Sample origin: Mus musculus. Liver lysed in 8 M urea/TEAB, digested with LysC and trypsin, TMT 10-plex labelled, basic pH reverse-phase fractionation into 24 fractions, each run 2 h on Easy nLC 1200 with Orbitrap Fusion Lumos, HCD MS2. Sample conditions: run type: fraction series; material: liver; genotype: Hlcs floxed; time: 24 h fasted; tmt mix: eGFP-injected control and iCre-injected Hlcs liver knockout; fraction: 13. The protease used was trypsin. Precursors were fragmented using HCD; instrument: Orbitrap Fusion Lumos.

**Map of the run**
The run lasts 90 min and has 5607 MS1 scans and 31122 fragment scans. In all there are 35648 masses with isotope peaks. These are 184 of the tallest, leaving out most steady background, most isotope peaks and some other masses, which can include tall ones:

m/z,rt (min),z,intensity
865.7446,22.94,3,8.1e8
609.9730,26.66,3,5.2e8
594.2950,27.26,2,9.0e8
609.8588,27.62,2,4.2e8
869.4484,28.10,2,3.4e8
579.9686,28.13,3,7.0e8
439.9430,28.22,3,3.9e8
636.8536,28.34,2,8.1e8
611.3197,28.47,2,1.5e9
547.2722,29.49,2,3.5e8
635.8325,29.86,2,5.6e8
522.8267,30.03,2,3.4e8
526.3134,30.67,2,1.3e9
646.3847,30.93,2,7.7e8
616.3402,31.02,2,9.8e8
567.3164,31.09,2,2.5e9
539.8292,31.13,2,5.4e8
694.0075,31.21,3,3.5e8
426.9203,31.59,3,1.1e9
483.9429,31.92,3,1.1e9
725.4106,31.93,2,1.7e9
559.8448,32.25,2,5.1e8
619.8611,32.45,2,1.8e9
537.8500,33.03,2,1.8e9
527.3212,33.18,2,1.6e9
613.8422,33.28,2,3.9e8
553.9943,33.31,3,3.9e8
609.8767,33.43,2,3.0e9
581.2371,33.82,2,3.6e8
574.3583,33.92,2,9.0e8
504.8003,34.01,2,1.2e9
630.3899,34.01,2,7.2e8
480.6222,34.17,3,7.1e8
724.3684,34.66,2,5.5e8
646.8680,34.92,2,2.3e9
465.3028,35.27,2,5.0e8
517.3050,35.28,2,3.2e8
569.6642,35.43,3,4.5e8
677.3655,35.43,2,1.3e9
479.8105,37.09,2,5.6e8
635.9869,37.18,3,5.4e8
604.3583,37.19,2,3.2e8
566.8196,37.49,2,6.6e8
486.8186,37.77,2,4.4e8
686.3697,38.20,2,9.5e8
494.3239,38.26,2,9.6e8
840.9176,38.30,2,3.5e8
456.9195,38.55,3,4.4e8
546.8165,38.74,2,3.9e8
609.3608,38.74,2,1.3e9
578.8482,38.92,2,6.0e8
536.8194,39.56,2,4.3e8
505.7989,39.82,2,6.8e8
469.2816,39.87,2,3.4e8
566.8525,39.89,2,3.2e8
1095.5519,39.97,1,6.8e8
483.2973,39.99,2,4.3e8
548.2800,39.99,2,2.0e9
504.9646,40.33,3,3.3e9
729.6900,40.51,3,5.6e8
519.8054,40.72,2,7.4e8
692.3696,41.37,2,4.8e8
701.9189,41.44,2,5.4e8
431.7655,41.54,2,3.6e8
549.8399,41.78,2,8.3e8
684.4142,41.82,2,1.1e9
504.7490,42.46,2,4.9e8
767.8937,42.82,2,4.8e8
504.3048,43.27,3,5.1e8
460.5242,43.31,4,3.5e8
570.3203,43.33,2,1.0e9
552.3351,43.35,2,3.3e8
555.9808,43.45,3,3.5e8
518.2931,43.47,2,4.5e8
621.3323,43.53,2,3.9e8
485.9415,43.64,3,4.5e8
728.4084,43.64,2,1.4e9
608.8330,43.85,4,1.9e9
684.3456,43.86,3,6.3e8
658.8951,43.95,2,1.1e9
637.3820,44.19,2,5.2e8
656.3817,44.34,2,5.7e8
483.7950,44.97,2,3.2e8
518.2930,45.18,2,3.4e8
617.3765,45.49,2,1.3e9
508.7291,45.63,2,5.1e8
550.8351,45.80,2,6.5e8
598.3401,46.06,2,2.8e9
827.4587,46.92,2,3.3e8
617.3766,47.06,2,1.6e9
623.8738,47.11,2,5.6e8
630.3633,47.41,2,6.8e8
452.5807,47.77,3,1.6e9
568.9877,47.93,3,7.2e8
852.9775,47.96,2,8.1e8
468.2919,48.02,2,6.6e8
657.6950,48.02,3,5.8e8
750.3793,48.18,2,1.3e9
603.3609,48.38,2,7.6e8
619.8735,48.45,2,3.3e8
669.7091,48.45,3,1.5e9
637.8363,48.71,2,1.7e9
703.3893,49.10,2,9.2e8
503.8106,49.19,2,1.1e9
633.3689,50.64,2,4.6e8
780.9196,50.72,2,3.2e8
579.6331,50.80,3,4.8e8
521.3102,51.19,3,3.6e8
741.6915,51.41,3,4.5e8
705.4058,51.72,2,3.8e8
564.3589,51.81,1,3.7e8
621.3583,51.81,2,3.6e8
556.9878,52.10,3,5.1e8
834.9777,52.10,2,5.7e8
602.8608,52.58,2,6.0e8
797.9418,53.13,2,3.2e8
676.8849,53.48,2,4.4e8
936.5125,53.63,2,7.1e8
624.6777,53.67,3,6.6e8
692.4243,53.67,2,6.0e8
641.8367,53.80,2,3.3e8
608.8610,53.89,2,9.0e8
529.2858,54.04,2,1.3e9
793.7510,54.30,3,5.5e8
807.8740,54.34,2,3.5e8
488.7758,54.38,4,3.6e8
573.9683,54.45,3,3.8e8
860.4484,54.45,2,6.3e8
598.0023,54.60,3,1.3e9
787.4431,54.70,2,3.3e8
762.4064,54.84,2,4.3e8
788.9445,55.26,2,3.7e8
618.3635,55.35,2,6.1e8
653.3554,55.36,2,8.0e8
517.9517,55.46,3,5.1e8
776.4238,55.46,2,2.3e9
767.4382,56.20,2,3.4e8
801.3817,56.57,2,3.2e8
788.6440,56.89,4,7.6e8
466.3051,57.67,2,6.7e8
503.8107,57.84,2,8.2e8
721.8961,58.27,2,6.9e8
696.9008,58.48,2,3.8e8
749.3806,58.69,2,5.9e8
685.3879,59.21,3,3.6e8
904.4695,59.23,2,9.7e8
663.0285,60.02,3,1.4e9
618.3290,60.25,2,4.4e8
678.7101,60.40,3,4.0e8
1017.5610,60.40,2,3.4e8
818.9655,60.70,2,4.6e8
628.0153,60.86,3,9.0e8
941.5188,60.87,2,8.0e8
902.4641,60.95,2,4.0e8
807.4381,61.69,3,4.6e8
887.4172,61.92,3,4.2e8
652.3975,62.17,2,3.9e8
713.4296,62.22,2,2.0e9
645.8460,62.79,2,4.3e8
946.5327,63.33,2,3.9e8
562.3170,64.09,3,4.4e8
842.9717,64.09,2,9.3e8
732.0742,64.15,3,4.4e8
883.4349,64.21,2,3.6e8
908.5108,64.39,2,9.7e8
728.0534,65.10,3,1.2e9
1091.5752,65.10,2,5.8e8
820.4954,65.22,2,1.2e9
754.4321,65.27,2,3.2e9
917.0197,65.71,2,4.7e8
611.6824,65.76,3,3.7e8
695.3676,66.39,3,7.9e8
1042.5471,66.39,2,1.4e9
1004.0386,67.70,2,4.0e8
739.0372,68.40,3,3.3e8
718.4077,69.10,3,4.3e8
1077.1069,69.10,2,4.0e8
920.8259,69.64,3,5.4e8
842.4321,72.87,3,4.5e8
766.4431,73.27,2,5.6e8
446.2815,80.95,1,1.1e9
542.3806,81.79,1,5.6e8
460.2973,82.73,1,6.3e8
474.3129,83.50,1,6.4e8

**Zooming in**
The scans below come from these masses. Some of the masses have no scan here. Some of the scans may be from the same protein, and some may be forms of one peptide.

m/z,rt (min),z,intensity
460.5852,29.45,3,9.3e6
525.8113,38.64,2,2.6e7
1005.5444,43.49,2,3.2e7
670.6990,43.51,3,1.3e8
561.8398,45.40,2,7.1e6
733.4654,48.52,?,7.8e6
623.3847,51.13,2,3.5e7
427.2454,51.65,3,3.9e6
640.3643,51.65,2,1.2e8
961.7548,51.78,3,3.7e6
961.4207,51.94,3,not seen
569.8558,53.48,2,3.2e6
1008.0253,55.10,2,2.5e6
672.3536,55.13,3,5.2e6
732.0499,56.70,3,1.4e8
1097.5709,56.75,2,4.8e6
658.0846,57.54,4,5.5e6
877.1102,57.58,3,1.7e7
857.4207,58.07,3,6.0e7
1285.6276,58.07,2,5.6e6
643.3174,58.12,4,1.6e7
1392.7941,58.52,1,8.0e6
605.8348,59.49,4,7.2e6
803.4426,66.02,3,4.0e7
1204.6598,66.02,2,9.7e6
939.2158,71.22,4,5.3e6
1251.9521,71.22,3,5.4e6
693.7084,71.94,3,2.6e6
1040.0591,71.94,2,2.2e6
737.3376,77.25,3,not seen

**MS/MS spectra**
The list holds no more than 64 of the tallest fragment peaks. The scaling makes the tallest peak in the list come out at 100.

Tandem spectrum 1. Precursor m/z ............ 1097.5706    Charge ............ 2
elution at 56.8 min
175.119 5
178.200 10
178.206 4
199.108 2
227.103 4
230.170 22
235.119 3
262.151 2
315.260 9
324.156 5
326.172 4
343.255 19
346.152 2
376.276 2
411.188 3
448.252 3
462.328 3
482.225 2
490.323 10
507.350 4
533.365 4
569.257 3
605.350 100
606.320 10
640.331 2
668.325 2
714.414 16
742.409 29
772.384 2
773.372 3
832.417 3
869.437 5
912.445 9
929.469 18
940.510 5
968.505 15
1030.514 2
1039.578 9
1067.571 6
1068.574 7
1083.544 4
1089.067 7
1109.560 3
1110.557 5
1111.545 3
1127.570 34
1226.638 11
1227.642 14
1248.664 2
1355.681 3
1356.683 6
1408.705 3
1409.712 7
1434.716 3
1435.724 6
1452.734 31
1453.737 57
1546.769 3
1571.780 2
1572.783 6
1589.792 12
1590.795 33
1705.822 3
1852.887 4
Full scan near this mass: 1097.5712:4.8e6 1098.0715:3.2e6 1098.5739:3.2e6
Interpreted peaks:
- y1 +R, 175.119
- y2 +S, 262.151
- y4 +SV, 448.252
- y6 +SA, 606.320
- y8 +PE, 832.417
- y9 +P, 929.469
- y10 +T, 1030.514
- y11 +P, 1127.570
- y12 +V, 1226.638
- y13 +E, 1355.681
- y14 +P, 1452.734
- y15 +H, 1589.792
- b1 +[+229.1629]-L, 343.255
- b2 +F, 490.323
- b3 +D, 605.350
- b4 +H, 742.409
- b6 +PE, 968.505
- b7 +V, 1067.571
- y9-17, 912.445
- y11-18, 1109.560
- y14-18, 1434.716
- y15-18, 1571.780
- a1, 315.260
- a2, 462.328
- a4, 714.414
- a6, 940.510
- a7, 1039.578
- p-17^2, 1089.067
- PT internal, 199.108
- PE internal, 227.103
- HP internal, 235.119
- PPE internal, 324.156
- PEV internal, 326.172
- PPES internal, 411.188
- PPESA internal, 482.225
- PPESAS internal, 569.257
- tag ion, 230.170
- b7+i, 1068.574
- y12+i, 1227.642
Proposed peptide: [+229.1629]-LFDHPEVPTPPESASVSR
Estimated confidence: 0.99
Other contenders: none close

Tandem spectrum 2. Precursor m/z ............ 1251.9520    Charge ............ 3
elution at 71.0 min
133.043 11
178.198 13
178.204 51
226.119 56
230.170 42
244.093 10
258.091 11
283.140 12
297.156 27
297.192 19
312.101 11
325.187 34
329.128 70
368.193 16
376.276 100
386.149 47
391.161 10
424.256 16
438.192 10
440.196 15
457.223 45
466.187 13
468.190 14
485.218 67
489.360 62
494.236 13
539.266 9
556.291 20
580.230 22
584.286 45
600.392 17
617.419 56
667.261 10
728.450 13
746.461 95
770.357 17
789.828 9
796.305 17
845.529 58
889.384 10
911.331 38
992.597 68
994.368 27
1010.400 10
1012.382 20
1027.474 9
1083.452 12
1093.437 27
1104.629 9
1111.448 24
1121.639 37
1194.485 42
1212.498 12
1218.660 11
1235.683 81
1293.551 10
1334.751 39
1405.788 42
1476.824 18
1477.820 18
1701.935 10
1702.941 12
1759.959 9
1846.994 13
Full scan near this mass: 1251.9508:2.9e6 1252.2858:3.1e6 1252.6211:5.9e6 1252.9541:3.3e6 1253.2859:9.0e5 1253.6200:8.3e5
Interpreted peaks:
- y1 +K[+229.1629], 376.276
- y2 +L, 489.360
- y3 +Q, 617.419
- y4 +E, 746.461
- y5 +V, 845.529
- y6 +F, 992.597
- y7 +E, 1121.639
- y8 +N, 1235.683
- y9 +V, 1334.751
- y10 +A, 1405.788
- y11 +A, 1476.824
- y13 +PQ, 1701.935
- b2 +C[+57.0215]P, 258.091
- b3 +A, 329.128
- b4 +G, 386.149
- b5 +V, 485.218
- b6 +V, 584.286
- y3-17, 600.392
- y4-18, 728.450
- y8-17, 1218.660
- b17-18^2, 889.384
- a1, 133.043
- a5, 457.223
- a6, 556.291
- PQ internal, 226.119
- NE internal, 244.093
- GPQ internal, 283.140
- PQA internal, 297.156
- PAGV internal, 325.187
- PQAA internal, 368.193
- NEF internal, 391.161
- PAGVV internal, 424.256
- PAC[+57.0215]H internal, 466.187
- PAC[+57.0215]HN internal, 580.230
- PAC[+57.0215]HNS internal, 667.261
- tag ion, 230.170
- y11+i, 1477.820
- y13+i, 1702.941
Proposed peptide: C[+57.0215]PAGVVPAC[+57.0215]HNSEDTVTISGPQAAVNEFVEQLK[+229.1629]
Estimated confidence: 0.99
Other contenders: none close

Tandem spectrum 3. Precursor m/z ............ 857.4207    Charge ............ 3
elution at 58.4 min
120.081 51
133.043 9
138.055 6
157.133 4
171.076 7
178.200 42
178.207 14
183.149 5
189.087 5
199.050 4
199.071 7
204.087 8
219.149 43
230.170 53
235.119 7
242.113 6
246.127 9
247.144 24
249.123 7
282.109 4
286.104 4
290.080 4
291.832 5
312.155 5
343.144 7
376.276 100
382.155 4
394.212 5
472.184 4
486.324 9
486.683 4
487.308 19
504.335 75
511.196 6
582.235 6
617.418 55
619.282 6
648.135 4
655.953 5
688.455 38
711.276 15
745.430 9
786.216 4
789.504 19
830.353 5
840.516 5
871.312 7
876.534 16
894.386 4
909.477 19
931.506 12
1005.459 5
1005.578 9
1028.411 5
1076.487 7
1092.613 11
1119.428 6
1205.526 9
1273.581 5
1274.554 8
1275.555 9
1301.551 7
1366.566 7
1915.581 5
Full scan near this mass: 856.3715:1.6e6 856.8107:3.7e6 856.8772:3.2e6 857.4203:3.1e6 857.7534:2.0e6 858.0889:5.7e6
Interpreted peaks:
- y1 +K[+229.1629], 376.276
- y2 +Q, 504.335
- y3 +L, 617.418
- y4 +A, 688.455
- y5 +T, 789.504
- y6 +S, 876.534
- y7 +E, 1005.578
- y8 +S, 1092.613
- b2 +FV, 247.144
- b3 +F, 394.212
- b8, 1005.459
- b9 +A, 1076.487
- b10 +E, 1205.526
- y2-18, 486.324
- y2-17, 487.308
- a2, 219.149
- ST-18 internal, 171.076
- ST internal, 189.087
- PH internal, 235.119
- FT internal, 249.123
- EC[+57.0215] internal, 290.080
- PHM[+15.9949] internal, 382.155
- PHM[+15.9949]E internal, 511.196
- PHM[+15.9949]EA internal, 582.235
- PHM[+15.9949]EAE internal, 711.276
- F immonium, 120.081
- C(cam) immonium, 133.043
- tag ion, 230.170
Proposed peptide: FVFTPHM[+15.9949]EAEC[+57.0215]LSESTALQK[+229.1629]
Estimated confidence: 0.95
Other contenders: none close

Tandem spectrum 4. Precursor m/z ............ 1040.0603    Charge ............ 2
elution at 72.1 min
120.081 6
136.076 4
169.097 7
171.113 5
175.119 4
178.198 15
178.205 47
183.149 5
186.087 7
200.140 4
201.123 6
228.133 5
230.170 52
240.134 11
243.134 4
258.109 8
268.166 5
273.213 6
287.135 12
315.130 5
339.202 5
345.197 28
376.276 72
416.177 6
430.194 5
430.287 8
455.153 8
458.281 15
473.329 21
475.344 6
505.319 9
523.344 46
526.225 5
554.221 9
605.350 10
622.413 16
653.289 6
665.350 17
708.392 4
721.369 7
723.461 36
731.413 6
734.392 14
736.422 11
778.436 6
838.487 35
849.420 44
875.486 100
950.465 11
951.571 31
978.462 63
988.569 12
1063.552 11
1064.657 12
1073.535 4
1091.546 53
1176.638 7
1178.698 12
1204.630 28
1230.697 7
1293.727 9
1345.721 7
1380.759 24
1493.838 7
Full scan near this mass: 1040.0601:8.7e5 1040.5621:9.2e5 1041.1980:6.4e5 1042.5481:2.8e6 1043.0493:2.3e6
Interpreted peaks:
- y1 +K[+229.1629], 376.276
- y2 +E, 505.319
- y3 +C[+57.0215], 665.350
- y4 +L, 778.436
- y5 +P, 875.486
- y6 +I, 988.569
- y8 +EL, 1230.697
- y9 +D, 1345.721
- b1 +[+229.1629]-D, 345.197
- b2 +L, 458.281
- b3 +F, 605.350
- b4 +E, 734.392
- b5 +D, 849.420
- b6 +E, 978.462
- b7 +L, 1091.546
- b8 +I, 1204.630
- b7-18, 1073.535
- a2, 430.287
- a6, 950.465
- a7, 1063.552
- a8, 1176.638
- EL internal, 243.134
- F immonium, 120.081
- tag ion, 230.170
Proposed peptide: [+229.1629]-DLFEDELIPLC[+57.0215]EK[+229.1629]
Estimated confidence: 0.99
Other contenders: none close

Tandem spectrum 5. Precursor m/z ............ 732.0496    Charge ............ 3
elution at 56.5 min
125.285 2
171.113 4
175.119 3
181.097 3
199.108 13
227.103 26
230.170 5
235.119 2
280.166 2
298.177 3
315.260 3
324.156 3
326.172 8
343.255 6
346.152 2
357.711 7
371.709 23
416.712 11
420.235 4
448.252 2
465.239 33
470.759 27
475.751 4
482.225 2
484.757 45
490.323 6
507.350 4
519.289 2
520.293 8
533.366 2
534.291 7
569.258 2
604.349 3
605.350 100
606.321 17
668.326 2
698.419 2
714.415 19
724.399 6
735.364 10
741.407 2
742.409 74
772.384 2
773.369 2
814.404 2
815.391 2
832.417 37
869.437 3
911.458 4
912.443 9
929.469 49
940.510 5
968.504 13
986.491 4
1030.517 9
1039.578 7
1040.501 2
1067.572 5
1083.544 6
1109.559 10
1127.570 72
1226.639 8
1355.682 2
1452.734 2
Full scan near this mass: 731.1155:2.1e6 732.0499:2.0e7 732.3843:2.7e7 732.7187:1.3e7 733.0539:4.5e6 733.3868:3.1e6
The same neutral mass as scan 1, at another charge and at about the same time. Recurring here: that scan's y6, y8, y9, y10, y11, y12, y13 and y14.
Interpreted peaks:
- y1 +R, 175.119
- y4 +SVS, 448.252
- y5 +A, 519.289
- y6 +S, 606.321
- y7 +E, 735.364
- y8 +P, 832.417
- y8^2, 416.712
- y9 +P, 929.469
- y9^2, 465.239
- y10 +T, 1030.517
- y11 +P, 1127.570
- y12 +V, 1226.639
- y13 +E, 1355.682
- y14 +P, 1452.734
- b1 +[+229.1629]-L, 343.255
- b2 +F, 490.323
- b3 +D, 605.350
- b4 +H, 742.409
- b4^2, 371.709
- b5^2 +P, 420.235
- b6 +E, 968.504
- b6^2, 484.757
- b7 +V, 1067.572
- b7^2, 534.291
- y8-18, 814.404
- y8-17, 815.391
- y9-18, 911.458
- y9-17, 912.443
- y11-18, 1109.559
- b4-18, 724.399
- b6-18^2, 475.751
- a1, 315.260
- a4, 714.415
- a6, 940.510
- a7, 1039.578
- PT-28 internal, 171.113
- PT-18 internal, 181.097
- PT internal, 199.108
- PE internal, 227.103
- HP internal, 235.119
- VPT-18 internal, 280.166
- VPT internal, 298.177
- PPE internal, 324.156
- PEV internal, 326.172
- PPESA internal, 482.225
- PPESAS internal, 569.258
- tag ion, 230.170
Proposed peptide: [+229.1629]-LFDHPEVPTPPESASVSR
Estimated confidence: 0.99
Other contenders: none close

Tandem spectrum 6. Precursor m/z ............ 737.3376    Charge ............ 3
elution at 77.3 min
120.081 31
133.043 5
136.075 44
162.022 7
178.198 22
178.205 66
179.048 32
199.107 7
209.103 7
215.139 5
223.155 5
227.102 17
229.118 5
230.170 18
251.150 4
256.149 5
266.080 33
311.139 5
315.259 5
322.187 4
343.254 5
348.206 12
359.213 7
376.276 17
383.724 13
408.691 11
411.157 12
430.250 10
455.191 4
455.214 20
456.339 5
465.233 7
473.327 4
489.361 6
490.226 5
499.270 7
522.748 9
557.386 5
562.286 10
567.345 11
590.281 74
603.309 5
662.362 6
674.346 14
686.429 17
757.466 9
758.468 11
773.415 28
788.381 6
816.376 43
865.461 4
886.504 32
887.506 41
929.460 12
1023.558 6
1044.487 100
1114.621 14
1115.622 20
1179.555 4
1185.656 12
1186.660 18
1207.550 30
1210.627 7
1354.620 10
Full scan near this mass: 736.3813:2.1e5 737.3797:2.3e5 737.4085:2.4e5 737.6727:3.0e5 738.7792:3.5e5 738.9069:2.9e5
Interpreted peaks:
- y1 +C[+57.0215], 179.048
- y2 +S, 266.080
- b1 +[+229.1629]-E, 359.213
- b2 +A, 430.250
- b3 +C[+57.0215], 590.281
- b5 +PE, 816.376
- b6 +L, 929.460
- b7 +D, 1044.487
- b8 +Y, 1207.550
- b9 +F, 1354.620
- a3, 562.286
- a5, 788.381
- a8, 1179.555
- PE-28 internal, 199.107
- PE internal, 227.102
- LD internal, 229.118
- YF internal, 311.139
- PELD internal, 455.214
- F immonium, 120.081
- C(cam) immonium, 133.043
- Y immonium, 136.075
- tag ion, 230.170
Proposed peptide: [+229.1629]-EAC[+57.0215]PELDYFVAFSSVSC[+57.0215]
Estimated confidence: 0.99
Other contenders: none close

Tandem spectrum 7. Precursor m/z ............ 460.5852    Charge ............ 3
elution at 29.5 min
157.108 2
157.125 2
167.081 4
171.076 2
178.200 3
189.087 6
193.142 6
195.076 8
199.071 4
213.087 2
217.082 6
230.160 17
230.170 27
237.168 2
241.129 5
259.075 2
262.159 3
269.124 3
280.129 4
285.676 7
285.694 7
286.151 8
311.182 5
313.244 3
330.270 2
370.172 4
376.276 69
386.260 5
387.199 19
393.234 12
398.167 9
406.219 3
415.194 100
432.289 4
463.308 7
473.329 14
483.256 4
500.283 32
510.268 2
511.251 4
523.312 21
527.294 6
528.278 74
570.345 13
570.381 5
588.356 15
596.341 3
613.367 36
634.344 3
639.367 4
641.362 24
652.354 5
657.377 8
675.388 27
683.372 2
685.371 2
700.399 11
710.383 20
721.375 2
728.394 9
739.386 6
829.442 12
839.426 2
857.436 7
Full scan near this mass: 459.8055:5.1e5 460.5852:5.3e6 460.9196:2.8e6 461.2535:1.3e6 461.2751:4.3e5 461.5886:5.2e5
Interpreted peaks:
- y1 +K[+229.1629], 376.276
- y2 +M[+15.9949], 523.312
- y2^2, 262.159
- y3 +E, 652.354
- y4 +S, 739.386
- b2 +RE, 286.151
- b3 +E, 415.194
- b4 +I, 528.278
- b5 +L, 641.362
- b6 +S, 728.394
- b7 +E, 857.436
- y2-64^2, 230.160
- y3-64, 588.356
- y3-18, 634.344
- y4-64, 675.388
- y4-18, 721.375
- b2-17, 269.124
- b3-17, 398.167
- b4-18, 510.268
- b4-17, 511.251
- b6-18, 710.383
- b7-18, 839.426
- a3, 387.199
- a4, 500.283
- a5, 613.367
- a6, 700.399
- a7, 829.442
- SE-28 internal, 189.087
- SE-18 internal, 199.071
- SE internal, 217.082
- tag ion, 230.170
Proposed peptide: REEILSEM[+15.9949]K[+229.1629]
Estimated confidence: 0.99
Other contenders: none close

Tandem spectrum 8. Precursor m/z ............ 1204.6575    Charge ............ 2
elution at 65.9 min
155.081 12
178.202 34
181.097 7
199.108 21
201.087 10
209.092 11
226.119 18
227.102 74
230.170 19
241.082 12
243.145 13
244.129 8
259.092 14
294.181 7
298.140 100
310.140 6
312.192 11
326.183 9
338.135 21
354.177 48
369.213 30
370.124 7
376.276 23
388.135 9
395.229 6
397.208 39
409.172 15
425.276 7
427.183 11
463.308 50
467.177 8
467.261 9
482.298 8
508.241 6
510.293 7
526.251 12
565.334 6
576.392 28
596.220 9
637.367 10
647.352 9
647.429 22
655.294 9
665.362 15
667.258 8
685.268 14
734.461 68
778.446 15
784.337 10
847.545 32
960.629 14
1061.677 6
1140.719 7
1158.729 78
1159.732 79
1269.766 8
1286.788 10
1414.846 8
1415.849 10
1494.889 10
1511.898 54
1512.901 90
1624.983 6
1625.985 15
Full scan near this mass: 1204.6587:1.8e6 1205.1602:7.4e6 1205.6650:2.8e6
Interpreted peaks:
- y1 +K[+229.1629], 376.276
- y2 +S, 463.308
- y3 +I, 576.392
- y4 +A, 647.429
- y5 +S, 734.461
- y6 +I, 847.545
- y7 +L, 960.629
- y8 +T, 1061.677
- y9 +P, 1158.729
- y10 +Q, 1286.788
- y12 +GA, 1414.846
- y13 +P, 1511.898
- y14 +L, 1624.983
- b2 +EE, 259.092
- b3 +E, 388.135
- b6 +PEA, 685.268
- b7 +V, 784.337
- y9-18, 1140.719
- y10-17, 1269.766
- b2-18, 241.082
- b3-18, 370.124
- b4-18, 467.177
- b5-18, 596.220
- b6-18, 667.258
- PGA internal, 226.119
- PTL-18 internal, 294.181
- PEA internal, 298.140
- PTL internal, 312.192
- PGAQ internal, 354.177
- PEAV internal, 397.208
- PTLI internal, 425.276
- EPEA internal, 427.183
- PEAVL internal, 510.293
- tag ion, 230.170
- y9+i, 1159.732
- y12+i, 1415.849
- y13+i, 1512.901
Proposed peptide: EEEPEAVLPGAQPTLISAISK[+229.1629]
Estimated confidence: 0.99
Other contenders: none close

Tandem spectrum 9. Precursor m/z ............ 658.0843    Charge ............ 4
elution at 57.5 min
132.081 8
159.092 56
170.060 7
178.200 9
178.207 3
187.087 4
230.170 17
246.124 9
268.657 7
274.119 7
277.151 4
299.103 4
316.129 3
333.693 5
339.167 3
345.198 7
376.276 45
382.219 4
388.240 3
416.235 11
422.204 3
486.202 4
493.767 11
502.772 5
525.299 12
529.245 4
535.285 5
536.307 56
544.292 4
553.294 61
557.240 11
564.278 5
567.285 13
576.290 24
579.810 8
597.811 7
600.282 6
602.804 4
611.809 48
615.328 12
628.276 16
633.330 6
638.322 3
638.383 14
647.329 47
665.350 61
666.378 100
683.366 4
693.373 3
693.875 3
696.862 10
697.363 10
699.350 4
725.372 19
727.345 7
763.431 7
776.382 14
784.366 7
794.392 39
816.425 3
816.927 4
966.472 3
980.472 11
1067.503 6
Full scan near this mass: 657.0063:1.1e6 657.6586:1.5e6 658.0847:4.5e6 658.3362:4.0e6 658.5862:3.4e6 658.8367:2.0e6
Interpreted peaks:
- y1 +K[+229.1629], 376.276
- y2 +C[+57.0215], 536.307
- y2^2, 268.657
- y3 +E, 665.350
- y4 +E, 794.392
- y5 +W, 980.472
- y6 +S, 1067.503
- b1 +[+229.1629]-D, 345.198
- b2 +A, 416.235
- b3 +H, 553.294
- b3^2, 277.151
- b4 +L, 666.378
- b4^2, 333.693
- b5 +P, 763.431
- b5^2, 382.219
- b8^2 +PGS, 502.772
- b9^2 +M[+15.9949], 576.290
- b10^2 +A, 611.809
- b11^2 +A, 647.329
- b12^2 +V, 696.862
- b13^2 +G, 725.372
- y4-18, 776.382
- b3-18, 535.285
- b8-18^2, 493.767
- b9-18^2, 567.285
- b10-18^2, 602.804
- b11-18^2, 638.322
- b15-18^2, 816.425
- a2, 388.240
- a3, 525.299
- a4, 638.383
- SW-28 internal, 246.124
- SW internal, 274.119
- WE internal, 316.129
- PPGS internal, 339.167
- PPGSM[+15.9949] internal, 486.202
- PPGSM[+15.9949]A internal, 557.240
- W immonium, 159.092
- tag ion, 230.170
- b12^2+i, 697.363
- b15-18^2+i, 816.927
Proposed peptide: [+229.1629]-DAHLPPGSM[+15.9949]AAVGLSWEEC[+57.0215]K[+229.1629]
Estimated confidence: 0.99
Other contenders: none close

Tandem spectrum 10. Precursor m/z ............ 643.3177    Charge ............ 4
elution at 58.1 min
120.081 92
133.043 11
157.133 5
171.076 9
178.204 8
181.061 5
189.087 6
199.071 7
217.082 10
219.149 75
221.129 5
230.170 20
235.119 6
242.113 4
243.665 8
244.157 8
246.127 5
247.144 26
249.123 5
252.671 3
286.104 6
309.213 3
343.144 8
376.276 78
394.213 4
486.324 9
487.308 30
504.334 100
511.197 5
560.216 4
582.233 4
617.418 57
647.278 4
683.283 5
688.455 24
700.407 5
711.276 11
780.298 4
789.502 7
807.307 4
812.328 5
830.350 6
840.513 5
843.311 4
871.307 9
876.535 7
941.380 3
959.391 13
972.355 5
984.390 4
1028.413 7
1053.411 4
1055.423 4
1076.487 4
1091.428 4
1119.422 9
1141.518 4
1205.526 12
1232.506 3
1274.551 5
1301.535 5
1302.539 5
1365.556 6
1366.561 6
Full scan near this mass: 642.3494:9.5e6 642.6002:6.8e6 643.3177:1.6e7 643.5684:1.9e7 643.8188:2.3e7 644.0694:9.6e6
Same neutral mass as scan 3, in a different charge state and at about the same time. The peaks in common include scan 3's b9, b10, y1, y2, y3, y4, y5 and y6.
Interpreted peaks:
- y1 +K[+229.1629], 376.276
- y2 +Q, 504.334
- y2^2, 252.671
- y3 +L, 617.418
- y3^2, 309.213
- y4 +A, 688.455
- y5 +T, 789.502
- y6 +S, 876.535
- b2 +FV, 247.144
- b3 +F, 394.213
- b9, 1076.487
- b10 +E, 1205.526
- b11 +C[+57.0215], 1365.556
- b11^2, 683.283
- y2-18, 486.324
- y2-17, 487.308
- y2-17^2, 244.157
- a2, 219.149
- ST-18 internal, 171.076
- ST internal, 189.087
- SE-18 internal, 199.071
- SE internal, 217.082
- FT-28 internal, 221.129
- PH internal, 235.119
- FT internal, 249.123
- PHM[+15.9949]E internal, 511.197
- PHM[+15.9949]EA internal, 582.233
- PHM[+15.9949]EAE internal, 711.276
- F immonium, 120.081
- C(cam) immonium, 133.043
- tag ion, 230.170
- b11+i, 1366.561
Proposed peptide: FVFTPHM[+15.9949]EAEC[+57.0215]LSESTALQK[+229.1629]
Estimated confidence: 0.95
Other contenders: none close

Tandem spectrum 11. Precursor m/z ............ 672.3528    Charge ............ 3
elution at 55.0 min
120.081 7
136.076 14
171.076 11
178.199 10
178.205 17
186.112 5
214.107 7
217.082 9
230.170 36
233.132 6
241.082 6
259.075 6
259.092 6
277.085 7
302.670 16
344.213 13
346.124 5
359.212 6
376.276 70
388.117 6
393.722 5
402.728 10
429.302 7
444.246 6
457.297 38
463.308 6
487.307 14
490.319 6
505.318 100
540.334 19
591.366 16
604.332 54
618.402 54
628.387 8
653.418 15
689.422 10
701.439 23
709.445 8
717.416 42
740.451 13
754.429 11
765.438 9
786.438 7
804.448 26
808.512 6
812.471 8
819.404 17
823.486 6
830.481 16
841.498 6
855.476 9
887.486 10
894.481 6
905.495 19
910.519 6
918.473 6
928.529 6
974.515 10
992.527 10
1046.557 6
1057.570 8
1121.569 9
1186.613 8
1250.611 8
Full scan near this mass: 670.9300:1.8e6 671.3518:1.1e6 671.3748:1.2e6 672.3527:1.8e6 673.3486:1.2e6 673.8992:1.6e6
Interpreted peaks:
- y1 +K[+229.1629], 376.276
- y2 +E, 505.318
- y3 +I, 618.402
- y4 +M[+15.9949], 765.438
- y5 +E, 894.481
- b1 +[+229.1629]-N, 344.213
- b2 +L, 457.297
- b3 +M[+15.9949], 604.332
- b4 +L, 717.416
- b5 +S, 804.448
- b6 +T, 905.495
- b7 +S, 992.527
- b8 +E, 1121.569
- b9 +E, 1250.611
- y2-18, 487.307
- y4-64, 701.439
- y5-64, 830.481
- y7-64, 1046.557
- b3-64, 540.334
- b4-64, 653.418
- b5-64, 740.451
- b5-18, 786.438
- b6-64, 841.498
- b6-18, 887.486
- b7-64, 928.529
- b7-18, 974.515
- b8-64, 1057.570
- b9-64, 1186.613
- a2, 429.302
- a4, 689.422
- SE internal, 217.082
- EE-18 internal, 241.082
- EM[+15.9949]-18 internal, 259.075
- EE internal, 259.092
- EM[+15.9949] internal, 277.085
- SEE internal, 346.124
- tag ion, 230.170
Proposed peptide: [+229.1629]-NLM[+15.9949]LSTSEEM[+15.9949]IEK[+229.1629]
Estimated confidence: 0.99
Other contenders: none close

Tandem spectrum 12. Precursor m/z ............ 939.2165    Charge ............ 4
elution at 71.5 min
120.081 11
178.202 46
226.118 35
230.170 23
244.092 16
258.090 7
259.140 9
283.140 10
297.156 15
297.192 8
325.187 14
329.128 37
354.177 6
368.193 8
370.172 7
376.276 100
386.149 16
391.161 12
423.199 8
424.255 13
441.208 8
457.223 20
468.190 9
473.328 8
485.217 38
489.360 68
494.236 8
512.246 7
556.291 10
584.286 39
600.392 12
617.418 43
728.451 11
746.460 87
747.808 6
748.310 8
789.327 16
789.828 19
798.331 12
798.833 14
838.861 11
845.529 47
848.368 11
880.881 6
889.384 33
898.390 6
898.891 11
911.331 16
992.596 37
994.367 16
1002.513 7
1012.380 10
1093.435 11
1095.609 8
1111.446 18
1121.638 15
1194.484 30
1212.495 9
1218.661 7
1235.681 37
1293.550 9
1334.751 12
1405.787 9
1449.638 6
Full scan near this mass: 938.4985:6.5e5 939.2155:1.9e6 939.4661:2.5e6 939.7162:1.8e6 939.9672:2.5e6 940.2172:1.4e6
Same neutral mass as scan 2, in a different charge state. Shared peaks include that scan's y3, y4, y5, y6, y7, y8, y9 and y10.
Interpreted peaks:
- y1 +K[+229.1629], 376.276
- y2 +L, 489.360
- y3 +Q, 617.418
- y4 +E, 746.460
- y5 +V, 845.529
- y6 +F, 992.596
- y7 +E, 1121.638
- y8 +N, 1235.681
- y9 +V, 1334.751
- y10 +A, 1405.787
- b2 +C[+57.0215]P, 258.090
- b3 +A, 329.128
- b4 +G, 386.149
- b5 +V, 485.217
- b6 +V, 584.286
- b14^2, 747.808
- b15^2 +T, 798.331
- b17^2 +VT, 898.390
- y3-17, 600.392
- y4-18, 728.451
- y8-17, 1218.661
- b15-18^2, 789.327
- b16-18^2, 838.861
- b17-18^2, 889.384
- a5, 457.223
- a6, 556.291
- PQ internal, 226.118
- NE internal, 244.092
- GPQ internal, 283.140
- PQA internal, 297.156
- PAGV internal, 325.187
- GPQA internal, 354.177
- PQAA internal, 368.193
- SGPQ internal, 370.172
- NEF internal, 391.161
- PAGVV internal, 424.255
- F immonium, 120.081
- tag ion, 230.170
- b14^2+i, 748.310
- b15-18^2+i, 789.828
- b15^2+i, 798.833
- b17^2+i, 898.891
Proposed peptide: C[+57.0215]PAGVVPAC[+57.0215]HNSEDTVTISGPQAAVNEFVEQLK[+229.1629]
Estimated confidence: 0.99
Other contenders: none close

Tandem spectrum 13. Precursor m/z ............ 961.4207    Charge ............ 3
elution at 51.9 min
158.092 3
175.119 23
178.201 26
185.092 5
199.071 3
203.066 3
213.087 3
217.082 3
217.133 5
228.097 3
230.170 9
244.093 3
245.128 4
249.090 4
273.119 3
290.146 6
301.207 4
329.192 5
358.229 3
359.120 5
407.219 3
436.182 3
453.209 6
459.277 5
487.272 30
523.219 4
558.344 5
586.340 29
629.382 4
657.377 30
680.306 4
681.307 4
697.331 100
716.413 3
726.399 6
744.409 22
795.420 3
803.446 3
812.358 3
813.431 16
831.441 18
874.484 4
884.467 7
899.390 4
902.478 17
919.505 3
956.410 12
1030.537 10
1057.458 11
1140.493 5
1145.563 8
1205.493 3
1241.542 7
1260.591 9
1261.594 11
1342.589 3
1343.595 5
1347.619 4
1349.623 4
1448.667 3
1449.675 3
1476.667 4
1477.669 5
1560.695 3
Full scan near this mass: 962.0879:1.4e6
Interpreted peaks:
- y1 +R, 175.119
- y2 +D, 290.146
- y3 +Y, 453.209
- y5 +PF, 697.331
- y6 +D, 812.358
- y7 +S, 899.390
- y8 +G, 956.410
- y9 +T, 1057.458
- b1 +[+229.1629]-A, 301.207
- b2 +G, 358.229
- b3 +E, 487.272
- b4 +V, 586.340
- b5 +A, 657.377
- b6 +S, 744.409
- b7 +S, 831.441
- b8 +A, 902.478
- b9 +Q, 1030.537
- b10 +D, 1145.563
- b11 +D, 1260.591
- b12 +S, 1347.619
- b13 +E, 1476.667
- y1-17, 158.092
- y2-17, 273.119
- y3-17, 436.182
- y5-17, 680.306
- y10-64, 1140.493
- y11-64, 1241.542
- y12-64, 1342.589
- b6-18, 726.399
- b7-18, 813.431
- b8-18, 884.467
- b14-17, 1560.695
- a3, 459.277
- a4, 558.344
- a5, 629.382
- a6, 716.413
- a7, 803.446
- a8, 874.484
- a13, 1448.667
- DP-28 internal, 185.092
- SE-18 internal, 199.071
- DS internal, 203.066
- DP internal, 213.087
- SE internal, 217.082
- PF-28 internal, 217.133
- QD internal, 244.093
- PF internal, 245.128
- TM[+15.9949] internal, 249.090
- QDD internal, 359.120
- DPFY internal, 523.219
- tag ion, 230.170
- b11+i, 1261.594
- y12-64+i, 1343.595
- a13+i, 1449.675
- b13+i, 1477.669
Proposed peptide: [+229.1629]-AGEVASSAQDDSETTM[+15.9949]TGSDPFYDR
Estimated confidence: 0.99
Other contenders: none close

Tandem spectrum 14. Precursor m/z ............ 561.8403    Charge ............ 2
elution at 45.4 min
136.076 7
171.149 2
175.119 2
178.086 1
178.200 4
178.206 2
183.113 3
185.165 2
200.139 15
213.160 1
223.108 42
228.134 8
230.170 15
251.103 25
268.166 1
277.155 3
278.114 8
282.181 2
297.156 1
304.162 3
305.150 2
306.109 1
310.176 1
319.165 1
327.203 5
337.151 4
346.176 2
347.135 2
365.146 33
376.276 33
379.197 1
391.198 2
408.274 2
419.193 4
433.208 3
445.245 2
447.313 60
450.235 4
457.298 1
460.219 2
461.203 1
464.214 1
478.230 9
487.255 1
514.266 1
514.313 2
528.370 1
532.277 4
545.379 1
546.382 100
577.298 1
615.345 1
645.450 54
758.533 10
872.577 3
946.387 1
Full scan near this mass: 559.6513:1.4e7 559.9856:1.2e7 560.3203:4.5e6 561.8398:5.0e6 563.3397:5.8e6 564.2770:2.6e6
Interpreted peaks:
- y1 +K[+229.1629], 376.276
- y2 +A, 447.313
- y3 +V, 546.382
- y4 +V, 645.450
- y5 +L, 758.533
- y6 +N, 872.577
- b2 +SY, 251.103
- b3 +N, 365.146
- b4 +L, 478.230
- b5 +V, 577.298
- y3-18, 528.370
- b3-18, 347.135
- b4-18, 460.219
- b4-17, 461.203
- a2, 223.108
- a3, 337.151
- a4, 450.235
- LV-28 internal, 185.165
- NL-28 internal, 200.139
- LV internal, 213.160
- NL internal, 228.134
- YN internal, 278.114
- NLV internal, 327.203
- YNL internal, 391.198
- Y immonium, 136.076
- tag ion, 230.170
Proposed peptide: SYNLVVAK[+229.1629]
Estimated confidence: 0.99
Other contenders: none close

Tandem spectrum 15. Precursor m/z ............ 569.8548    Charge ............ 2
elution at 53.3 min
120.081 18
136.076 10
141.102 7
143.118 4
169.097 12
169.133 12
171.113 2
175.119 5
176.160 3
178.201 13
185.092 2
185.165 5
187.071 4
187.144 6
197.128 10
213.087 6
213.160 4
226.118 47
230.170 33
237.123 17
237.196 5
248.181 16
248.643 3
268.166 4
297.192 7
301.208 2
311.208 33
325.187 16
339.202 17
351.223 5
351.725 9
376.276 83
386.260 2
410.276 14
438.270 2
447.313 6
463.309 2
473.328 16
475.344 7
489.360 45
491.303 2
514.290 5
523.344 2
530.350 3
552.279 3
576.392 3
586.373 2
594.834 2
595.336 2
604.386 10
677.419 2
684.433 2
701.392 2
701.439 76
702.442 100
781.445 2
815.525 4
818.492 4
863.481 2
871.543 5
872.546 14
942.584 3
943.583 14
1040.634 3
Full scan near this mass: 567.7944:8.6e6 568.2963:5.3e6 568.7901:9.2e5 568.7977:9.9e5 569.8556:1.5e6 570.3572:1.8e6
Interpreted peaks:
- y1 +K[+229.1629], 376.276
- y2 +L, 489.360
- y3 +D, 604.386
- y4 +P, 701.439
- y4^2, 351.223
- y6 +GL, 871.543
- y7 +A, 942.584
- b2 +VP, 197.128
- b3 +A, 268.166
- b4 +G, 325.187
- b5 +L, 438.270
- y3-18, 586.373
- a2, 169.133
- a4, 297.192
- a5, 410.276
- PAG internal, 226.118
- PAGL internal, 339.202
- tag ion, 230.170
Proposed peptide: VPAGLPDLK[+229.1629]
Estimated confidence: 0.99
Other contenders: none close

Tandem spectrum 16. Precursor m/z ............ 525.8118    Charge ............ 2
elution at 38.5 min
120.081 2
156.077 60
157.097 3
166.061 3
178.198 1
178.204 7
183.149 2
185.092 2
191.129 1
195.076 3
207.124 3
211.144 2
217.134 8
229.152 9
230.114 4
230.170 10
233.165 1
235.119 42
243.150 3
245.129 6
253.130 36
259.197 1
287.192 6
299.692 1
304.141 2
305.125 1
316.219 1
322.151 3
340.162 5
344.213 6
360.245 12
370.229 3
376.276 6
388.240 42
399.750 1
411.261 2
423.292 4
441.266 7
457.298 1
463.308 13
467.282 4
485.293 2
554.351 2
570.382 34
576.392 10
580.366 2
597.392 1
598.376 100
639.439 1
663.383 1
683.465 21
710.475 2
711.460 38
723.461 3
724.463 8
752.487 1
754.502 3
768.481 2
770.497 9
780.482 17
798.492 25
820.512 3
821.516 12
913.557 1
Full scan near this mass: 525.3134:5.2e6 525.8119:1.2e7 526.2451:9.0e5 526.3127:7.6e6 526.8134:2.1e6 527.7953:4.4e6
Interpreted peaks:
- y1 +H, 156.077
- y2 +P, 253.130
- y3 +S, 340.162
- y6 +PLI, 663.383
- b1 +[+229.1629]-G, 287.192
- b2 +T, 388.240
- b3 +P, 485.293
- b4 +L, 598.376
- b5 +I, 711.460
- b6 +S, 798.492
- y2-18, 235.119
- y3-18, 322.151
- b2-18, 370.229
- b3-18, 467.282
- b4-18, 580.366
- b6-18, 780.482
- a1, 259.197
- a2, 360.245
- a3, 457.298
- a4, 570.382
- a5, 683.465
- a6, 770.497
- SP-28 internal, 157.097
- PL-28 internal, 183.149
- SP internal, 185.092
- PL internal, 211.144
- PLIS internal, 411.261
- tag ion, 230.170
Proposed peptide: [+229.1629]-GTPLISPH
Estimated confidence: 0.99
Other contenders: none close

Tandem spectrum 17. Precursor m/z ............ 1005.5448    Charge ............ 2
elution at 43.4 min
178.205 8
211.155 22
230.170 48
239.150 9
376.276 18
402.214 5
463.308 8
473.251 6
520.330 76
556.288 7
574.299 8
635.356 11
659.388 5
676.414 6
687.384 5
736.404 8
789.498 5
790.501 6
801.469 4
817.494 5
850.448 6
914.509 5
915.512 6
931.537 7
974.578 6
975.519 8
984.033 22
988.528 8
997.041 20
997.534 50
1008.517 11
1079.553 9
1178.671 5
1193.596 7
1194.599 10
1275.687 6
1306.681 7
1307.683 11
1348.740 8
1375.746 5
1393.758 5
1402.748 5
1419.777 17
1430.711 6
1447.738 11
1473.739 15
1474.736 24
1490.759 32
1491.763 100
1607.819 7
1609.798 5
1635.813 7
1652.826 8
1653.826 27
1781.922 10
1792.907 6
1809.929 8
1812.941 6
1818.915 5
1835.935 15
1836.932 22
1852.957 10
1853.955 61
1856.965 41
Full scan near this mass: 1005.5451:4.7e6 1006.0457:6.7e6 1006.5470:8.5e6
Interpreted peaks:
- y1 +K[+229.1629], 376.276
- y2 +S, 463.308
- y3 +G, 520.330
- y4 +D, 635.356
- y5 +T, 736.404
- y6 +N, 850.448
- y8 +GT, 1008.517
- y9 +A, 1079.553
- y10 +N, 1193.596
- y11 +L, 1306.681
- y12 +I, 1419.777
- b7, 817.494
- b8 +N, 931.537
- b13, 1375.746
- b14 +D, 1490.759
- y12-17, 1402.748
- b2-17, 239.150
- b3-17, 402.214
- b4-17, 473.251
- b5-17, 574.299
- b6-17, 687.384
- b8-17, 914.509
- b14-17, 1473.739
- a7, 789.498
- p-17^2, 997.041
- tag ion, 230.170
- a7+i, 790.501
- b8-17+i, 915.512
- y10+i, 1194.599
- y11+i, 1307.683
- b14-17+i, 1474.736
Proposed peptide: RVYATILNAGTNTDGSK[+229.1629]
Estimated confidence: 0.99
Other contenders: none close

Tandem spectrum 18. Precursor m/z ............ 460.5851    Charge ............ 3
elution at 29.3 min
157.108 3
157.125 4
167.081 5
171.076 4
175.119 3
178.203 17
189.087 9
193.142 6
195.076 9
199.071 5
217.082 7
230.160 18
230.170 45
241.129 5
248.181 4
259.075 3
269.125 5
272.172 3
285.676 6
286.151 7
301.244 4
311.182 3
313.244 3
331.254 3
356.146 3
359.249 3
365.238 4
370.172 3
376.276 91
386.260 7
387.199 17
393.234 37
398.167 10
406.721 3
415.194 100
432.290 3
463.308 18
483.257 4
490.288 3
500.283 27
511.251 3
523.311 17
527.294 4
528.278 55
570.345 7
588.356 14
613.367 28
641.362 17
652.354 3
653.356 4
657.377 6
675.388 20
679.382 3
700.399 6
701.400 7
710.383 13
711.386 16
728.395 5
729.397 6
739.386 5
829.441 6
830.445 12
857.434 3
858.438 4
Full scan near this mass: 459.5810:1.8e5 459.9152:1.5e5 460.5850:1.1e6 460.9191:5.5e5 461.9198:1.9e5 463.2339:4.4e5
The same precursor as scan 7 and at about the same time. Recurring here: that scan's b4, b5, b6, b7, y1, y2, y3 and y4.
Interpreted peaks:
- y1 +K[+229.1629], 376.276
- y2 +M[+15.9949], 523.311
- y3 +E, 652.354
- y4 +S, 739.386
- b2 +RE, 286.151
- b3 +E, 415.194
- b4 +I, 528.278
- b5 +L, 641.362
- b6 +S, 728.395
- b7 +E, 857.434
- y1-17, 359.249
- y3-64, 588.356
- y4-64, 675.388
- b2-17, 269.125
- b3-17, 398.167
- b4-17, 511.251
- b6-18, 710.383
- a3, 387.199
- a4, 500.283
- a5, 613.367
- a6, 700.399
- a7, 829.441
- SE-28 internal, 189.087
- SE-18 internal, 199.071
- SE internal, 217.082
- tag ion, 230.170
Proposed peptide: REEILSEM[+15.9949]K[+229.1629]
Estimated confidence: 0.99
Other contenders: none close

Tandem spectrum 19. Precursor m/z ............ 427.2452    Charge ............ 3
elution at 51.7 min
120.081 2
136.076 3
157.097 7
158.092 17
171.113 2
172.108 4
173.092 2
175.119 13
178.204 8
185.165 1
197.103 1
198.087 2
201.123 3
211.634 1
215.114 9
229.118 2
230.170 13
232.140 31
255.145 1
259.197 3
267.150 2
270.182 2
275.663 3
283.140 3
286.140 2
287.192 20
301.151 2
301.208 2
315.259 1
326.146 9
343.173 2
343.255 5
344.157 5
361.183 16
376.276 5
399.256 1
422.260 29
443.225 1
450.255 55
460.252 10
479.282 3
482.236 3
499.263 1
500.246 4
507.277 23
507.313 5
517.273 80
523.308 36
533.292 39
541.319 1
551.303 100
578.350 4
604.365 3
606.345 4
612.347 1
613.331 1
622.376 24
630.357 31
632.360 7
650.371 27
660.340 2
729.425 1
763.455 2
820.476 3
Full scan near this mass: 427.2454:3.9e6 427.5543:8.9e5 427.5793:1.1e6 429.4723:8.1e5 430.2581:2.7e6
Interpreted peaks:
- y1 +R, 175.119
- y2 +G, 232.140
- y3 +E, 361.183
- y4 +V, 460.252
- y5 +G, 517.273
- y6 +L, 630.357
- y7 +V, 729.425
- b1 +[+229.1629]-G, 287.192
- b2 +Y, 450.255
- b3 +T, 551.303
- b4 +V, 650.371
- b5 +L, 763.455
- b6 +G, 820.476
- y1-17, 158.092
- y2-17, 215.114
- y3-18, 343.173
- y3-17, 344.157
- y4-17, 443.225
- y5-18, 499.263
- y5-17, 500.246
- y6-18, 612.347
- y6-17, 613.331
- b3-18, 533.292
- b4-18, 632.360
- a1, 259.197
- a2, 422.260
- a3, 523.308
- a4, 622.376
- GV internal, 157.097
- LG internal, 171.113
- TV internal, 201.123
- VE internal, 229.118
- VLG internal, 270.182
- GVE internal, 286.140
- Y immonium, 136.076
- tag ion, 230.170
Proposed peptide: [+229.1629]-GYTVLGVEGR
Estimated confidence: 0.99
Other contenders: none close

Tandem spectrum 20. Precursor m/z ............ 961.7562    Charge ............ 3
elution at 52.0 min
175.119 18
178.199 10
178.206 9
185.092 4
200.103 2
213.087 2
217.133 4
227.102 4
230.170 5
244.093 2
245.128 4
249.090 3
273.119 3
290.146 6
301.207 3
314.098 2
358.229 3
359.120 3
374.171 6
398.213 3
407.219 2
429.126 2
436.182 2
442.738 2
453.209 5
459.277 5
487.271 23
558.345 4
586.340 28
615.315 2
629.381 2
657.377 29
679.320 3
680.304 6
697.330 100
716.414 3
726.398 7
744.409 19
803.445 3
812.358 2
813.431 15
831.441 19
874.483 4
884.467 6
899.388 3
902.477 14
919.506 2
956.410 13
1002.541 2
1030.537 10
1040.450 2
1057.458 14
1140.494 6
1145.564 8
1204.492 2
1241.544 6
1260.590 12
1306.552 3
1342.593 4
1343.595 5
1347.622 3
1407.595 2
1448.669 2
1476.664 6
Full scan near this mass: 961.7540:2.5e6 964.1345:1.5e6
Interpreted peaks:
- y1 +R, 175.119
- y2 +D, 290.146
- y3 +Y, 453.209
- y5 +PF, 697.330
- y6 +D, 812.358
- y7 +S, 899.388
- y8 +G, 956.410
- y9 +T, 1057.458
- y10 +M[+15.9949], 1204.492
- b1 +[+229.1629]-A, 301.207
- b2 +G, 358.229
- b3 +E, 487.271
- b4 +V, 586.340
- b5 +A, 657.377
- b6 +S, 744.409
- b7 +S, 831.441
- b8 +A, 902.477
- b9 +Q, 1030.537
- b10 +D, 1145.564
- b11 +D, 1260.590
- b12 +S, 1347.622
- b13 +E, 1476.664
- y2-17, 273.119
- y3-17, 436.182
- y5-18, 679.320
- y5-17, 680.304
- y10-64, 1140.494
- y11-64, 1241.544
- y12-64, 1342.593
- b6-18, 726.398
- b7-18, 813.431
- b8-18, 884.467
- a3, 459.277
- a4, 558.345
- a5, 629.381
- a6, 716.414
- a7, 803.445
- a8, 874.483
- a9, 1002.541
- a13, 1448.669
- DP-28 internal, 185.092
- AQ internal, 200.103
- DP internal, 213.087
- PF-28 internal, 217.133
- QD internal, 244.093
- PF internal, 245.128
- TM[+15.9949] internal, 249.090
- QDD internal, 359.120
- tag ion, 230.170
- y12-64+i, 1343.595
Proposed peptide: [+229.1629]-AGEVASSAQDDSETTM[+15.9949]TGSDPFYDR selected as M+1
Estimated confidence: 0.99
Other contenders: none close

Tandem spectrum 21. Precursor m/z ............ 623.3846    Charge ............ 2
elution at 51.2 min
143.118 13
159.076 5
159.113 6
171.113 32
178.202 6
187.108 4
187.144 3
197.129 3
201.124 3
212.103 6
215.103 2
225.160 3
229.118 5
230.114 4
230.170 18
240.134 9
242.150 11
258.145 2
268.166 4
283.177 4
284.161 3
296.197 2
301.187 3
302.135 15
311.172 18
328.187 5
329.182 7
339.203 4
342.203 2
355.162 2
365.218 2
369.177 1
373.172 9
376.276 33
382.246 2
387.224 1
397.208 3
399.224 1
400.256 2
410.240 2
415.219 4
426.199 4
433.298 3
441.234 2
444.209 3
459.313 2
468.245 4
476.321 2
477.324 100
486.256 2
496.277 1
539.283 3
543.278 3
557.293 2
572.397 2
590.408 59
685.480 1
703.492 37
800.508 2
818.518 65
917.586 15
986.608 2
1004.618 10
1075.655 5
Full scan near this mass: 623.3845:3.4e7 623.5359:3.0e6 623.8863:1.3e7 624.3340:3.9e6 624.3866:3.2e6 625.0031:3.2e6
Interpreted peaks:
- y1 +K[+229.1629], 376.276
- y2 +T, 477.324
- y3 +I, 590.408
- y4 +L, 703.492
- y5 +D, 818.518
- y6 +V, 917.586
- y7 +S, 1004.618
- y8 +A, 1075.655
- b2 +VA, 171.113
- b3 +A, 242.150
- b4 +S, 329.182
- b6 +VD, 543.278
- y2-18, 459.313
- y3-18, 572.397
- y4-18, 685.480
- y5-18, 800.508
- y7-18, 986.608
- b4-18, 311.172
- b5-18, 410.240
- a2, 143.118
- a4, 301.187
- AS internal, 159.076
- SV-28 internal, 159.113
- SV internal, 187.108
- DL-28 internal, 201.124
- AAS-18 internal, 212.103
- VD internal, 215.103
- DL internal, 229.118
- AAS internal, 230.114
- ASV-18 internal, 240.134
- ASV internal, 258.145
- SVD internal, 302.135
- VDL internal, 328.187
- DLI internal, 342.203
- ASVD internal, 373.172
- SVDL internal, 415.219
- tag ion, 230.170
Proposed peptide: VAASVDLITK[+229.1629]
Estimated confidence: 0.99
Other contenders: none close

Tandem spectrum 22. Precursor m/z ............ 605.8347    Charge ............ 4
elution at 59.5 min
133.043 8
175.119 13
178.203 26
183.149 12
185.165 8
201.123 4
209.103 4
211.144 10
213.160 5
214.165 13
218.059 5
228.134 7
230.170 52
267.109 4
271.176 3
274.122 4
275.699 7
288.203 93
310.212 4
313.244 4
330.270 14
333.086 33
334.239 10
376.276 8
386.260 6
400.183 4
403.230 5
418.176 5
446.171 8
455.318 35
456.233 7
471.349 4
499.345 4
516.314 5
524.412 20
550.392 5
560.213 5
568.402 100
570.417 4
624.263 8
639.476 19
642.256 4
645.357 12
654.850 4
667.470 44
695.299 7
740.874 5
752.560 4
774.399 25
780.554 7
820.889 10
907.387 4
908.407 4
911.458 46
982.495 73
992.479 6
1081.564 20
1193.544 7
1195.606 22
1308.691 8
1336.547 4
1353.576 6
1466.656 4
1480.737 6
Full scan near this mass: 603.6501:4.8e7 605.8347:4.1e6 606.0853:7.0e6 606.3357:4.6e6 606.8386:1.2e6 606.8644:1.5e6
Interpreted peaks:
- y1 +R, 175.119
- y2 +L, 288.203
- y3 +D, 403.230
- y4 +I, 516.314
- y5 +E, 645.357
- y6 +E, 774.399
- y7 +H, 911.458
- y7^2, 456.233
- y8 +A, 982.495
- y9 +V, 1081.564
- y10 +N, 1195.606
- y11 +L, 1308.691
- y11^2, 654.850
- y13 +GD, 1480.737
- y13^2, 740.874
- y14^2 +C[+57.0215], 820.889
- b2 +K[+229.1629]P, 455.318
- b3 +L, 568.402
- b4 +V, 667.470
- b4^2, 334.239
- b5 +L, 780.554
- y2-17, 271.176
- b3-18, 550.392
- b3-18^2, 275.699
- a1, 330.270
- a4, 639.476
- a5, 752.560
- PL-28 internal, 183.149
- LV-28 internal, 185.165
- AH internal, 209.103
- PL internal, 211.144
- LV internal, 213.160
- C[+57.0215]G internal, 218.059
- LN internal, 228.134
- HE internal, 267.109
- LC[+57.0215] internal, 274.122
- PLV internal, 310.212
- C[+57.0215]GD internal, 333.086
- GDLN internal, 400.183
- LC[+57.0215]GD internal, 446.171
- C(cam) immonium, 133.043
- tag ion, 230.170
Proposed peptide: K[+229.1629]PLVLC[+57.0215]GDLNVAHEEIDLR
Estimated confidence: 0.99
Other contenders: none close

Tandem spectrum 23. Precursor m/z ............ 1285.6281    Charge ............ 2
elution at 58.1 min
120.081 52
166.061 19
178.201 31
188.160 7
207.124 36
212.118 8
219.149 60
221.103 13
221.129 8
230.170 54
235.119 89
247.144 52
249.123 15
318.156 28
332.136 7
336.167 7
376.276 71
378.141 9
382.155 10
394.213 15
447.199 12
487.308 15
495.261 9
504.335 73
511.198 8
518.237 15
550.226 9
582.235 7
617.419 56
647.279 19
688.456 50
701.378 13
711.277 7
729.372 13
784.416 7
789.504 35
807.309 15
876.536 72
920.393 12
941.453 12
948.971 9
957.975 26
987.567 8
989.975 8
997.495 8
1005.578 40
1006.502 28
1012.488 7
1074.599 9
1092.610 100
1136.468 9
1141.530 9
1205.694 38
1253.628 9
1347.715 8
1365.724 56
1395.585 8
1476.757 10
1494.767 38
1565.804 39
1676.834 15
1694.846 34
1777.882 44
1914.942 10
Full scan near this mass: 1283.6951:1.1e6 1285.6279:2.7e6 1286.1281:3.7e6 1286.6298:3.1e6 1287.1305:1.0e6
Same neutral mass as scan 10, in a different charge state and at about the same time. Recurring here: scan 10's b2, b3, y1, y2, y3, y4, y5 and y6.
Interpreted peaks:
- y1 +K[+229.1629], 376.276
- y2 +Q, 504.335
- y3 +L, 617.419
- y4 +A, 688.456
- y5 +T, 789.504
- y6 +S, 876.536
- y7 +E, 1005.578
- y8 +S, 1092.610
- y9 +L, 1205.694
- y10 +C[+57.0215], 1365.724
- y11 +E, 1494.767
- y12 +A, 1565.804
- y13 +E, 1694.846
- y15^2 +HM[+15.9949], 989.975
- b2 +FV, 247.144
- b3 +F, 394.213
- b4 +T, 495.261
- b6 +PH, 729.372
- y2-17, 487.308
- y7-18, 987.567
- y8-18, 1074.599
- y10-18, 1347.715
- y11-18, 1476.757
- y13-18, 1676.834
- y14-64, 1777.882
- y15-64, 1914.942
- y15-64^2, 957.975
- b8-64, 941.453
- b9-64, 1012.488
- b10-64, 1141.530
- a2, 219.149
- a6, 701.378
- p-64^2, 1253.628
- PH-28 internal, 207.124
- FT-28 internal, 221.129
- PH internal, 235.119
- FT internal, 249.123
- TPH-18 internal, 318.156
- TPH internal, 336.167
- PHM[+15.9949] internal, 382.155
- PHM[+15.9949]E internal, 511.198
- PHM[+15.9949]EA internal, 582.235
- PHM[+15.9949]EAE internal, 711.277
- F immonium, 120.081
- tag ion, 230.170
Proposed peptide: FVFTPHM[+15.9949]EAEC[+57.0215]LSESTALQK[+229.1629]
Estimated confidence: 0.99
Other contenders: none close

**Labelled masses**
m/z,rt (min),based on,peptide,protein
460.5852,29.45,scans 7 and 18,REEILSEM[+15.9949]K[+229.1629],A1cf
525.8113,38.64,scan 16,[+229.1629]-GTPLISPH,Fasn
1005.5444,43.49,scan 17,RVYATILNAGTNTDGSK[+229.1629],Fasn
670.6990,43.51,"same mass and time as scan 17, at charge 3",RVYATILNAGTNTDGSK[+229.1629],Fasn
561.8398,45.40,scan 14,SYNLVVAK[+229.1629],Epb41l2
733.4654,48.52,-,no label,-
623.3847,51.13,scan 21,VAASVDLITK[+229.1629],Fasn
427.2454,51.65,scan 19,[+229.1629]-GYTVLGVEGR,Fasn
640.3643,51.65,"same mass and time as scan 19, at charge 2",[+229.1629]-GYTVLGVEGR,Fasn
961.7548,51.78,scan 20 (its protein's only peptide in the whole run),[+229.1629]-AGEVASSAQDDSETTM[+15.9949]TGSDPFYDR selected as M+1,Kif1b (rests on one peptide)
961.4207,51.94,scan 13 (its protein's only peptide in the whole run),[+229.1629]-AGEVASSAQDDSETTM[+15.9949]TGSDPFYDR,Kif1b (rests on one peptide)
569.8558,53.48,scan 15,VPAGLPDLK[+229.1629],Bgn
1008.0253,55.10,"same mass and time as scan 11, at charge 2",[+229.1629]-NLM[+15.9949]LSTSEEM[+15.9949]IEK[+229.1629],A1cf
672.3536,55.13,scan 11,[+229.1629]-NLM[+15.9949]LSTSEEM[+15.9949]IEK[+229.1629],A1cf
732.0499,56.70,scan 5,[+229.1629]-LFDHPEVPTPPESASVSR,Fasn
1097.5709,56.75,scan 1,[+229.1629]-LFDHPEVPTPPESASVSR,Fasn
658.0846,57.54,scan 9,[+229.1629]-DAHLPPGSM[+15.9949]AAVGLSWEEC[+57.0215]K[+229.1629],Fasn
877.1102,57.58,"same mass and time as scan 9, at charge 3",[+229.1629]-DAHLPPGSM[+15.9949]AAVGLSWEEC[+57.0215]K[+229.1629],Fasn
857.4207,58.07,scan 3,FVFTPHM[+15.9949]EAEC[+57.0215]LSESTALQK[+229.1629],Fasn
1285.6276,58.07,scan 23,FVFTPHM[+15.9949]EAEC[+57.0215]LSESTALQK[+229.1629],Fasn
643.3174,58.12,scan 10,FVFTPHM[+15.9949]EAEC[+57.0215]LSESTALQK[+229.1629],Fasn
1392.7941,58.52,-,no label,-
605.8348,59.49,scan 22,K[+229.1629]PLVLC[+57.0215]GDLNVAHEEIDLR,Apex1
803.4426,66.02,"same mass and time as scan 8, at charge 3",EEEPEAVLPGAQPTLISAISK[+229.1629],Fasn
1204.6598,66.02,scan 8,EEEPEAVLPGAQPTLISAISK[+229.1629],Fasn
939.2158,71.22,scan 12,C[+57.0215]PAGVVPAC[+57.0215]HNSEDTVTISGPQAAVNEFVEQLK[+229.1629],Fasn
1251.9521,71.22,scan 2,C[+57.0215]PAGVVPAC[+57.0215]HNSEDTVTISGPQAAVNEFVEQLK[+229.1629],Fasn
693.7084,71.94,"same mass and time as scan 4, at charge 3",[+229.1629]-DLFEDELIPLC[+57.0215]EK[+229.1629],A1cf
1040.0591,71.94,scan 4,[+229.1629]-DLFEDELIPLC[+57.0215]EK[+229.1629],A1cf
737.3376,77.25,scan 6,[+229.1629]-EAC[+57.0215]PELDYFVAFSSVSC[+57.0215],Fasn

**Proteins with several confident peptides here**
- Scans 1, 2, 3, 5, 6, 8, 9, 10, 12, 16, 17, 19, 21 and 23: 10 peptides of Fatty acid synthase (Fasn, P19096). These scans cover residues 241-257, 469-478, 612-631, 634-666, 826-833, 968-985, 1118-1137, 1851-1871, 2001-2017 and 2390-2399 of its 2504 residues.
- Scans 4, 7, 11 and 18: 3 peptides of APOBEC1 complementation factor (A1cf, Q5YD48). These scans cover residues 66-78, 149-157 and 237-249 of its 595 residues.